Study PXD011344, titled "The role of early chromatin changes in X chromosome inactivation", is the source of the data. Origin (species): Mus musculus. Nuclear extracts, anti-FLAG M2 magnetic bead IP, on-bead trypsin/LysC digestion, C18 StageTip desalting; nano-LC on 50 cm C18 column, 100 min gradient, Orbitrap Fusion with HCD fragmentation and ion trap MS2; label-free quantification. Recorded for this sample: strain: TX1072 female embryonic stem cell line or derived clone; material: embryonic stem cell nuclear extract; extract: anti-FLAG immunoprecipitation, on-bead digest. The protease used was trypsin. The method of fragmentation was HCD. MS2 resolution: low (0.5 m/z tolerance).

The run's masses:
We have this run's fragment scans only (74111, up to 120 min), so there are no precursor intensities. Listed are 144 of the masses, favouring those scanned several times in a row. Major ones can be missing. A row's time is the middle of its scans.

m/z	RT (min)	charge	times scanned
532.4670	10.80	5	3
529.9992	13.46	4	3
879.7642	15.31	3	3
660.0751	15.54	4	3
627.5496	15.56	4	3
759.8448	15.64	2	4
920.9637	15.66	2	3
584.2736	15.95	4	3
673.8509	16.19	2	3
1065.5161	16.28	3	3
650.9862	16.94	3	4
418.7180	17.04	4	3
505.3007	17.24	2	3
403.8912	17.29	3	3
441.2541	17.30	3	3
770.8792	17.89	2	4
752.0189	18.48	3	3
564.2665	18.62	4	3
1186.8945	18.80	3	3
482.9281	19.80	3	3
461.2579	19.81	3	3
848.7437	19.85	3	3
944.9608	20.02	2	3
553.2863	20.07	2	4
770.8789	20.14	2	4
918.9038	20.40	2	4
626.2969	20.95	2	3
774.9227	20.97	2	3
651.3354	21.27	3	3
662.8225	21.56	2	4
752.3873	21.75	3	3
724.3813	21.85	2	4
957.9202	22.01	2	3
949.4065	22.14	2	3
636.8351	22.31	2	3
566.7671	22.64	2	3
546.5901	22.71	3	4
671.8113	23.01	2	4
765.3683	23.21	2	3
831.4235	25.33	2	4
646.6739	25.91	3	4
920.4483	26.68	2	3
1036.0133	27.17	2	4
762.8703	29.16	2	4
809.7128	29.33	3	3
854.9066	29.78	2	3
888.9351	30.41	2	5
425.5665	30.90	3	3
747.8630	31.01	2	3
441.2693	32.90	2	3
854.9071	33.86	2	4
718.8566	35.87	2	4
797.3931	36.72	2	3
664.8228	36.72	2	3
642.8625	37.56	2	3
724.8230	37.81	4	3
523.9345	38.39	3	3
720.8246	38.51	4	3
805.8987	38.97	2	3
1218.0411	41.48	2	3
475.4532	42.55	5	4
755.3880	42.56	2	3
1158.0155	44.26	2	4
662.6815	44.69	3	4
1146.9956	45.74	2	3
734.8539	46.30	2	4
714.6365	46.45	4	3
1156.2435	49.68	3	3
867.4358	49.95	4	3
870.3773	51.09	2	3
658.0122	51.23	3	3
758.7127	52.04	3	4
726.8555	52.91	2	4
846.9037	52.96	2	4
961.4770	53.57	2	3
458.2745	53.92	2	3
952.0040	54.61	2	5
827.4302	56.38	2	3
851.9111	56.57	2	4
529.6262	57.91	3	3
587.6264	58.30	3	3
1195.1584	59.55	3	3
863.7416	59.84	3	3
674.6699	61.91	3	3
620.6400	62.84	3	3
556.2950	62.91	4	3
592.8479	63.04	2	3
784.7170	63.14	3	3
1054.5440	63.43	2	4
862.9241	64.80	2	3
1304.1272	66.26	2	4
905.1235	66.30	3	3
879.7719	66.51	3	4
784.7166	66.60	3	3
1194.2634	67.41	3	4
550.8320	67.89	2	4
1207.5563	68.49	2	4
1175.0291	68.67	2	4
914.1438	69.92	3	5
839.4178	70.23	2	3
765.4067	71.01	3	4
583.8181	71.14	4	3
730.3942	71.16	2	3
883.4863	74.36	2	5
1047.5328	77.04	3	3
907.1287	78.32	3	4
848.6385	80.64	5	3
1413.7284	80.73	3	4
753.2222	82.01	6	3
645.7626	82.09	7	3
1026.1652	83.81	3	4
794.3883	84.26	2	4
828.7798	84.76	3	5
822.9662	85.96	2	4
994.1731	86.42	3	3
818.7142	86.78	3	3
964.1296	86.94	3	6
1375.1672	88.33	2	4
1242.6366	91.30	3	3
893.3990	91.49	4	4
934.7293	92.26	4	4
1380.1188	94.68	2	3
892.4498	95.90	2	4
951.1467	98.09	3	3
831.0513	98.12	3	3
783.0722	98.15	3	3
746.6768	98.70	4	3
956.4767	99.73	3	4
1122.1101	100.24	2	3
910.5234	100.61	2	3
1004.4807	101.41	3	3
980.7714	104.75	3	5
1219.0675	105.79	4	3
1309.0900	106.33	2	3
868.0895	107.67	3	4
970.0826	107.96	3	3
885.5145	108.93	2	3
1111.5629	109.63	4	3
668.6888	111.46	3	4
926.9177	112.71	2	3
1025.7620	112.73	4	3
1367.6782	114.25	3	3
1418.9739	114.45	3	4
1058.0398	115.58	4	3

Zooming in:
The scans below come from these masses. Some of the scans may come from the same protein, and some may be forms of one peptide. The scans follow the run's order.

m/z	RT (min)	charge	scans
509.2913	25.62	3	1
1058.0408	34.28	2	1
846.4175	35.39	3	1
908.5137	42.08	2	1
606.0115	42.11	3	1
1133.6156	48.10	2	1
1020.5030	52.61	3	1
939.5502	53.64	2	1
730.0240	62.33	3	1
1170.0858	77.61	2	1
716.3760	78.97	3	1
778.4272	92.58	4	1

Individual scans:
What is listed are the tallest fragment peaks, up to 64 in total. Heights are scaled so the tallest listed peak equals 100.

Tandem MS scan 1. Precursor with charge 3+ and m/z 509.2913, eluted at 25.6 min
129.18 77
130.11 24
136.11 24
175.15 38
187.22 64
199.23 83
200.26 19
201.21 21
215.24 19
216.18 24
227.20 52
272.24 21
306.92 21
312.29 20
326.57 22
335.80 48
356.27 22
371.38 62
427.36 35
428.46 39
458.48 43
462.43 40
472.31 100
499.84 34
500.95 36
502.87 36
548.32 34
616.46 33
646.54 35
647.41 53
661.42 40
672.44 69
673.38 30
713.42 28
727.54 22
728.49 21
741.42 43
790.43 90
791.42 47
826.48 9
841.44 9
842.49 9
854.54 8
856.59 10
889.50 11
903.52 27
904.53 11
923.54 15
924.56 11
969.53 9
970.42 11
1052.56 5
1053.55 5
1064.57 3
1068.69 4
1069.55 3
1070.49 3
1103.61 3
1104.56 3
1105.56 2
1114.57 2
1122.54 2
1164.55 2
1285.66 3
Call: RHFTQALSIVTPR, probability 99%
Source protein: ATPase family gene 2 protein homolog A (Afg2a, Q3UMC0)
Ion assignments:
472.31 y4+
129.18 a1+
672.44 y6+
187.22 y3++
371.38 b6++
335.80 b5++
741.42 b6+
462.43 b8-H2O++
175.15 y1+
673.38 y6+ iso1
356.27 y3-NH3+
272.24 y2+
923.54 b8-H2O+
856.59 y8+
854.54 b7+
1068.69 y10-NH3+

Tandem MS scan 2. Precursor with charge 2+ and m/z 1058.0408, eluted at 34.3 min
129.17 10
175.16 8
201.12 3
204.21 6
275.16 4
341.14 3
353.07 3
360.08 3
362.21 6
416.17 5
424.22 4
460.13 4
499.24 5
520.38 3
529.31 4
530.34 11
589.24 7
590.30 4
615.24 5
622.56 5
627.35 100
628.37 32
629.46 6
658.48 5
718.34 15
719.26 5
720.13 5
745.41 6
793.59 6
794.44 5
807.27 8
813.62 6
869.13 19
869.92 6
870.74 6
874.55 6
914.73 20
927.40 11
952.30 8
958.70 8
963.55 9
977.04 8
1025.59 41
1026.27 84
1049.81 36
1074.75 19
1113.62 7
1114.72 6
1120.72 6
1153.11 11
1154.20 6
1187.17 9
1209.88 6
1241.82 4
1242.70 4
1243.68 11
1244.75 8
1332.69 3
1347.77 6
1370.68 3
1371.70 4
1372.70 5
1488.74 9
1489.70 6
Call: LSSQLSEEKWNSVPPASAGK, probability 99%
Source protein: Protein LYRIC (Mtdh, Q80WJ7)
Ion assignments:
627.35 y7+
628.37 y7+ iso1
914.73 y17++
927.40 y10+
530.34 y6+
129.17 y1-H2O+
1488.74 b13+
1113.62 y11+
745.41 b7+
1489.70 b13+ iso1
362.21 y4+
874.55 b8+
204.21 y2+
1372.70 b12-NH3+
1371.70 b12-H2O+
275.16 y3+
529.31 b5+
1370.68 y13+
201.12 b2+

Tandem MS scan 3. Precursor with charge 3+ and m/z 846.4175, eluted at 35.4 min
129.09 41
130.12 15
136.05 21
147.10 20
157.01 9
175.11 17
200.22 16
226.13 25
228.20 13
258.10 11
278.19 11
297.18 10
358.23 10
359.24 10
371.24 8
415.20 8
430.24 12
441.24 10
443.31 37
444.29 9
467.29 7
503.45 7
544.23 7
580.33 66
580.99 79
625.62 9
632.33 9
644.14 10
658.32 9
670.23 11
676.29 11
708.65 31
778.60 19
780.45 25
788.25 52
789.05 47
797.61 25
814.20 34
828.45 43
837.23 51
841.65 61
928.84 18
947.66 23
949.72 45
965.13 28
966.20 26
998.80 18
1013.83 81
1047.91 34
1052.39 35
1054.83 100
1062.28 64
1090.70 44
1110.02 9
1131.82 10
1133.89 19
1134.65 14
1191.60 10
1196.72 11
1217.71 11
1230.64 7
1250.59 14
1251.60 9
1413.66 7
Call: VGNSGPPPAPSQEKTSEELQDELK, probability 99%
Source protein: Protein MCM10 homolog (Mcm10, Q0VBD2)
Ion assignments:
1013.83 y18++
1062.28 y19++
1090.70 y20++ or y9+
129.09 a2+ or y1-H2O+
708.65 y19+++
965.13 y17++
147.10 y1+
1133.89 y21++
676.29 y18+++
1191.60 y10+
358.23 b4+
632.33 y5+
157.01 b2+
415.20 b5+
371.24 y3-H2O+

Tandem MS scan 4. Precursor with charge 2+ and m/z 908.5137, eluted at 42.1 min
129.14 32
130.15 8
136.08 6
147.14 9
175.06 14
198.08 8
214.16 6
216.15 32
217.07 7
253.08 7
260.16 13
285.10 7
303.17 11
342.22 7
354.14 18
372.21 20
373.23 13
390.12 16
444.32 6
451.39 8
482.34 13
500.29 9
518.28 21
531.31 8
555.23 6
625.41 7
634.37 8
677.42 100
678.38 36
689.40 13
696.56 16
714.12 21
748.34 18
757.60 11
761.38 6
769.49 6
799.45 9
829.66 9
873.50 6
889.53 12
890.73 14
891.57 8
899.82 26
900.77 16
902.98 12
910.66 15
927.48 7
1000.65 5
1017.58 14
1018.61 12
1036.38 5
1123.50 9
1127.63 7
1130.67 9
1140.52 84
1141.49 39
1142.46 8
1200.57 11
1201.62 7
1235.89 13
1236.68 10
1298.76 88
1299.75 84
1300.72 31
Call: ASGSSKPAIQSISASALLK, probability 99%
Source protein: Protein MCM10 homolog (Mcm10, Q0VBD2)
Ion assignments:
1298.76 y13+
1299.75 y13+ iso1
129.14 y1-H2O+
216.15 b3+
899.82 prec-H2O++
714.12 y14++
518.28 b6+
372.21 b5-H2O+
390.12 b5+
1017.58 y10+
373.23 y3+
689.40 y7+
260.16 y2+
889.53 y9+
303.17 b4+
757.60 y15++
1130.67 y11+
500.29 b6-H2O+ or y10-H2O++
147.14 y1+
799.45 b9+
829.66 y17++
198.08 b3-H2O+
531.31 y5+
927.48 b10+
285.10 b4-H2O+
1127.63 b12+
444.32 y4+
1000.65 y10-NH3+

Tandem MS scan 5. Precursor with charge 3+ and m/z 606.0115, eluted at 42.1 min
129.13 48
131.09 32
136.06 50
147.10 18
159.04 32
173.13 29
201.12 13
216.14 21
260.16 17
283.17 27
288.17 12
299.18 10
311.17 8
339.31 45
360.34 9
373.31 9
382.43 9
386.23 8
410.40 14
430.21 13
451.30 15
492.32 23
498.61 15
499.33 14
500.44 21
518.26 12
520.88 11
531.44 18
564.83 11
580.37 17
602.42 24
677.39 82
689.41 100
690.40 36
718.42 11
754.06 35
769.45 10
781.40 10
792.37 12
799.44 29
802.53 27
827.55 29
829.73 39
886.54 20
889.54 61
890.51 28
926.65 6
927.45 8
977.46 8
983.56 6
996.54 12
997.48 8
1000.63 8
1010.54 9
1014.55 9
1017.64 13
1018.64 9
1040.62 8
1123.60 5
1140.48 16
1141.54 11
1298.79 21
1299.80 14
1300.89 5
Same neutral mass as scan 4, at another charge and at about the same time. Recurring here: scan 4's y2+, y3+, y5+, y7+, y9+, y10+, y13+ and y17++.
Call: ASGSSKPAIQSISASALLK, probability 99%
Source protein: Protein MCM10 homolog (Mcm10, Q0VBD2)
Ion assignments:
689.41 y7+
889.54 y9+
129.13 y1-H2O+
829.73 y17++
690.40 y7+ iso1
159.04 b2+
131.09 a2+
799.44 b9+
890.51 y9+ iso1
802.53 y8+
602.42 y6+
216.14 b3+
1298.79 y13+
531.44 y5+
147.10 y1+
260.16 y2+
1299.80 y13+ iso1
1017.64 y10+
996.54 b11-H2O+
518.26 b6+
781.40 b9-H2O+
1018.64 y10+ iso1
1014.55 b11+
373.31 y3+
1000.63 y10-NH3+
927.45 b10+

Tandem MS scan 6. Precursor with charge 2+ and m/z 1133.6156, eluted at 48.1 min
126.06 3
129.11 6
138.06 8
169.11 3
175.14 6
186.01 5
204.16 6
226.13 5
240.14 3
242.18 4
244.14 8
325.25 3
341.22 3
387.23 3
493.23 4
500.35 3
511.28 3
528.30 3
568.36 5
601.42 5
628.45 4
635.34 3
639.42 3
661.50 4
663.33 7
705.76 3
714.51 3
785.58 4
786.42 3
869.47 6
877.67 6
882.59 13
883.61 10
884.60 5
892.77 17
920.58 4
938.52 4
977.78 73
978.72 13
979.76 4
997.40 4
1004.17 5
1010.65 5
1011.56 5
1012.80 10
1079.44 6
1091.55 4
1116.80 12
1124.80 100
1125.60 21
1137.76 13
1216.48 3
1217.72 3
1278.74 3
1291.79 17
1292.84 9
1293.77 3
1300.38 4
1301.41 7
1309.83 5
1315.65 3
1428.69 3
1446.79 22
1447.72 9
Call: QIANTKGNENAN[+0.9840]GAPAITLLVR, probability 50%; alternatively QIANTKGNENANGAPAITLLVR via the M+1 peak, probability 35%; alternatively QIANTKGN[+0.9840]ENANGAPAITLLVR, probability 5%
Source protein: FACT complex subunit SPT16 (Supt16h, Q920B9)
Ion assignments (best match):
1124.80 prec-H2O++
977.78 y19++
882.59 y8+
175.14 y1+
1010.65 y10+
601.42 y5+
785.58 y7+
628.45 a6+
242.18 b2+
920.58 y18++
938.52 b9-H2O+
639.42 b6-NH3+
511.28 b5-NH3+
528.30 b5+
387.23 y3+
714.51 y6+

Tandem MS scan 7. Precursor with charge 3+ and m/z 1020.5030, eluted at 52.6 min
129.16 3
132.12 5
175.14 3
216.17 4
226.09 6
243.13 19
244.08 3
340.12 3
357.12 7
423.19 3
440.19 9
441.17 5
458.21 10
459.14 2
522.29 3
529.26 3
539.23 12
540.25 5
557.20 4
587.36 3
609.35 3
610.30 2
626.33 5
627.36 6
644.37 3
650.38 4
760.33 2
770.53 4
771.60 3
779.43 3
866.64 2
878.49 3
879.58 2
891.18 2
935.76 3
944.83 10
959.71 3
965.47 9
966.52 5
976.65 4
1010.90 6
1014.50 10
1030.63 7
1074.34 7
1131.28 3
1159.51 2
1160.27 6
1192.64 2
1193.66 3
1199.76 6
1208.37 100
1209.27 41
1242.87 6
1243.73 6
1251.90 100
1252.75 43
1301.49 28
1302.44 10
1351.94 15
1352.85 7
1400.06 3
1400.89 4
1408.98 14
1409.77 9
Call: NQNTVSPGNSGDRPQQVSQVSVEAFSGLR via the M+1 peak, probability 70%; alternatively NQNTVSPGN[+0.9840]SGDRPQQVSQVSVEAFSGLR, probability 10%
Either deamidation, or the instrument picked a heavier isotope.
Source protein: Protein MCM10 homolog (Mcm10, Q0VBD2), if the peptide is right
Ion assignments (best match):
1251.90 y24++
1208.37 y23++
1301.49 y25++
243.13 b2+
1351.94 y26++
1408.98 y27++
539.23 b5-H2O+
944.83 y17++
1014.50 prec-H2O+++
458.21 b4+
440.19 b4-H2O+
965.47 y9+
1030.63 y19++
1074.34 y20++
357.12 b3+
226.09 b2-NH3+
627.36 b6-NH3+
966.52 y9+ iso1
626.33 b6-H2O+
650.38 y6+
557.20 b5+
1131.28 y21++
175.14 y1+
779.43 y7+
878.49 y8+
644.37 b6+
340.12 b3-NH3+
1159.51 y22++
866.64 y16++
1192.64 y11+
459.14 b4+ iso1

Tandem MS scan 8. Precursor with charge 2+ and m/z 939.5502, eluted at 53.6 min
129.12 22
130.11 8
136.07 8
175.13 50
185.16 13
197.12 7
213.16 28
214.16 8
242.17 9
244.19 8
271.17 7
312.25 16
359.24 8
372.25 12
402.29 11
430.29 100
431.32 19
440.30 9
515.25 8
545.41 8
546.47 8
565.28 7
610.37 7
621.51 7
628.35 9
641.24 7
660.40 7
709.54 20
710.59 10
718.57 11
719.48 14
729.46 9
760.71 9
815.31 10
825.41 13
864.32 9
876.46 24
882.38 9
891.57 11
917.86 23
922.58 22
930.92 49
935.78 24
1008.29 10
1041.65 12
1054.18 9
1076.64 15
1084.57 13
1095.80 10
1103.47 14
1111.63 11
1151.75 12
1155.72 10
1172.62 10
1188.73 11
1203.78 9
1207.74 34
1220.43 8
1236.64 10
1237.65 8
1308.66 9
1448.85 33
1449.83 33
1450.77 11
Call: VLVLGATNRPQALDAALR, probability 90%
Source protein: ATPase family gene 2 protein homolog A (Afg2a, Q3UMC0)
Ion assignments:
430.29 y4+
175.13 y1+
930.92 prec-H2O++
1207.74 y11-NH3+
1449.83 b14+ iso1
1448.85 b14+
213.16 b2+
431.32 y4+ iso1
312.25 b3+
185.16 a2+
718.57 y14-H2O++
729.46 y7+
1203.78 b12-NH3+
545.41 y5+
359.24 y3+
641.24 y6-NH3+
271.17 y2-NH3+

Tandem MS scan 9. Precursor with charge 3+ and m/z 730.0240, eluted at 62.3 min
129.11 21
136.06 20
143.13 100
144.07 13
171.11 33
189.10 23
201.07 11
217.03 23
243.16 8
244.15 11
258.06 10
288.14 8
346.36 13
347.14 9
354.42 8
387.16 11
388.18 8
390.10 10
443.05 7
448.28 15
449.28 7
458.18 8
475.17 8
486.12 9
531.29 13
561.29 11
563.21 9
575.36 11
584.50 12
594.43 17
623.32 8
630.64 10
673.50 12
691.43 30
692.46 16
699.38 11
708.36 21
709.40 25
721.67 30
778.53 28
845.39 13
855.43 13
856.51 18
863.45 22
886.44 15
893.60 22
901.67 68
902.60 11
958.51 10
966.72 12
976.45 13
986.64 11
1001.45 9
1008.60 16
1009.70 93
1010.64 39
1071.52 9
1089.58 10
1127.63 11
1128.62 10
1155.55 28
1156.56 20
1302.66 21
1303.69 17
Call: GISEGDDVLFFDDSPPPRPK, probability 99%
Source protein: Protein MCM10 homolog (Mcm10, Q0VBD2)
Ion assignments:
143.13 a2+
1009.70 y18++
901.67 y16++
171.11 b2+
691.43 y6+
778.53 y7+
1155.55 y10+
893.60 y8+
129.11 y1-H2O+
708.36 y12++
1302.66 y11+
1156.56 y10+ iso1
594.43 y5+
1303.69 y11+ iso1
692.46 y6+ iso1
1008.60 y9+
886.44 b9+
531.29 a6+
346.36 y6++
673.50 y18+++ or y6-H2O+
244.15 y2+
387.16 b4+
258.06 b3+

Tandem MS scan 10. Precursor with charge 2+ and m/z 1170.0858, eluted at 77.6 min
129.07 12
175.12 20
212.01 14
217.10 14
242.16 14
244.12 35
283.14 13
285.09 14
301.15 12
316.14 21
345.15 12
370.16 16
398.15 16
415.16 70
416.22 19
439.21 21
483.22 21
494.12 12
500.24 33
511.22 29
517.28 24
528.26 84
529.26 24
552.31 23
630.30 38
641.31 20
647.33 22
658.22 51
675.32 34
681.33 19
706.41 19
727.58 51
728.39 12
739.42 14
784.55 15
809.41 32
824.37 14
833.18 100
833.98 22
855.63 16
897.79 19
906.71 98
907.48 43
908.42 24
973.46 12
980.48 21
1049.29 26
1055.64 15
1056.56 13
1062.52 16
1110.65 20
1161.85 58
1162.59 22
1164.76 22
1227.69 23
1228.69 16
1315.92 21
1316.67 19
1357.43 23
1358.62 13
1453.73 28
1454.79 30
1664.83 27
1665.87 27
Call: NEGNIFPNPEATFVKEITYR, probability 99%
Source protein: FACT complex subunit SPT16 (Supt16h, Q920B9)
Ion assignments:
833.18 y14++
906.71 y15++
528.26 b5+
415.16 b4+
727.58 y12++
658.22 b6-NH3+
244.12 b2+
675.32 b6+
500.24 a5+
809.41 y6+
1454.79 y12+ iso1
511.22 b5-NH3+
1453.73 y12+
1664.83 y14+
1665.87 y14+ iso1
529.26 b5+ iso1
552.31 y4+
1227.69 y10+
647.33 a6+
439.21 y3+
175.12 y1+
681.33 y5+
416.22 b4+ iso1
398.15 b4-NH3+
1228.69 y10+ iso1
784.55 y13++
1055.64 y8+
283.14 b3-H2O+
301.15 b3+

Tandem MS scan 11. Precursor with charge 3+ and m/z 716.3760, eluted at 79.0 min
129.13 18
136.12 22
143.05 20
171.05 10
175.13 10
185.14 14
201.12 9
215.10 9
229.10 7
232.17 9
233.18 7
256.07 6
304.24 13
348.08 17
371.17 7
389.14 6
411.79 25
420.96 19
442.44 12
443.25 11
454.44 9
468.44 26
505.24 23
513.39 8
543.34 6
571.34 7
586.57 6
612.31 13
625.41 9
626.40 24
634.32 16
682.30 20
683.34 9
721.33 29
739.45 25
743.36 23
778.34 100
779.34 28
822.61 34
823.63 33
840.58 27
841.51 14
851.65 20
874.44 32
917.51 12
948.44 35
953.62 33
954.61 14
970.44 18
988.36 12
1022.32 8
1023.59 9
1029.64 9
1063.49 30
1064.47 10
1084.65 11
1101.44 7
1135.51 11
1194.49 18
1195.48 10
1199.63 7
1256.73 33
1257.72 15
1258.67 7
Call: RVVASLLTLMDGIGSEGSEGR, probability 99%
Source protein: ATPase family gene 2 protein homolog A (Afg2a, Q3UMC0)
Ion assignments:
778.34 y8+
948.44 y10+
953.62 b9+
1256.73 b12+
874.44 y9-NH3+
1063.49 y11+
721.33 y7+
779.34 y8+ iso1
840.58 b8+
739.45 b7+
626.40 b6+
505.24 y5+
420.96 b8++
1194.49 y12+
129.13 a1+
634.32 y6+
1257.72 b12+ iso1
954.61 b9+ iso1
841.51 b8+ iso1
1084.65 b10+
1195.48 y12+ iso1
175.13 y1+
1064.47 y11+ iso1
232.17 y2+
215.10 y2-NH3+
513.39 b5+
1199.63 b11+
256.07 b2+

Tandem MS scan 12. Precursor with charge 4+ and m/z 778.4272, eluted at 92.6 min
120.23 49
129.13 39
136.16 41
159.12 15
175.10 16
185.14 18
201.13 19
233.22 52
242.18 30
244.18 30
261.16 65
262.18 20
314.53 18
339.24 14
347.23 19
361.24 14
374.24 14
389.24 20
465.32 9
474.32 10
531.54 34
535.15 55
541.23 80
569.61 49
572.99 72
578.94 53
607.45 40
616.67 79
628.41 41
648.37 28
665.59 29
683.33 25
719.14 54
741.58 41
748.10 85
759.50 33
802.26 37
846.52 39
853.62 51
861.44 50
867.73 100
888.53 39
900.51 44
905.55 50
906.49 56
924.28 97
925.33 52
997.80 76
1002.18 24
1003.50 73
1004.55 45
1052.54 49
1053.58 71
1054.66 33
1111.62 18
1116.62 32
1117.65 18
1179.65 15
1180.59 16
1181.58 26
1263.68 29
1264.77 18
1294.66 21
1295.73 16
Call: LRQIFAEATLRHPSIIFIDELDALCPK via the M+1 peak, probability 90%
Source protein: ATPase family gene 2 protein homolog A (Afg2a, Q3UMC0)
Ion assignments:
867.73 b15++
924.28 b16++
541.23 b14+++
616.67 b16+++
997.80 b17++
1003.50 y9+
719.14 b12++
578.94 b15+++
120.23 imm(F)
1004.55 y9+ iso1
741.58 b19+++
888.53 y8+
129.13 y1-H2O+
531.54 y5+
759.50 y7+
1116.62 y10+
242.18 a2+
244.18 y2+
665.59 b17+++
1263.68 y11+
347.23 y3+
1111.62 b19++
1117.65 y10+ iso1
1264.77 y11+ iso1
465.32 b8++

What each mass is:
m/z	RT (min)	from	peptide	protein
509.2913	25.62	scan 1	RHFTQALSIVTPR	Afg2a
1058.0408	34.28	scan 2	LSSQLSEEKWNSVPPASAGK	Mtdh
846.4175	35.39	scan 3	VGNSGPPPAPSQEKTSEELQDELK	Mcm10
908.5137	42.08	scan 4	ASGSSKPAIQSISASALLK	Mcm10
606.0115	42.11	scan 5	ASGSSKPAIQSISASALLK	Mcm10
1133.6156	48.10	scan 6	QIANTKGNENAN[+0.9840]GAPAITLLVR (modification uncertain)	Supt16h
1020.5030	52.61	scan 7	NQNTVSPGNSGDRPQQVSQVSVEAFSGLR via the M+1 peak (uncertain)	Mcm10, if the peptide is right
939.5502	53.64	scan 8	VLVLGATNRPQALDAALR	Afg2a
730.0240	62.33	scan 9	GISEGDDVLFFDDSPPPRPK	Mcm10
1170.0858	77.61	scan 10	NEGNIFPNPEATFVKEITYR	Supt16h
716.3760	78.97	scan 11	RVVASLLTLMDGIGSEGSEGR	Afg2a
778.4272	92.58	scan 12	LRQIFAEATLRHPSIIFIDELDALCPK via the M+1 peak	Afg2a

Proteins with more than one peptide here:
- Scans 1, 8, 11 and 12: 4 peptides of ATPase family gene 2 protein homolog A (Afg2a, Q3UMC0). These scans cover residues 435-461, 472-510 and 860-872 of its 893 residues.
- Scans 3, 4, 5 and 9: 3 peptides of Protein MCM10 homolog (Mcm10, Q0VBD2). These scans cover residues 94-117, 557-575 and 643-662 of its 885 residues. Scan 7 may belong here too.
- Scans 6 and 10: 2 peptides of FACT complex subunit SPT16 (Supt16h, Q920B9). These scans cover residues 87-108 and 582-601 of its 1047 residues.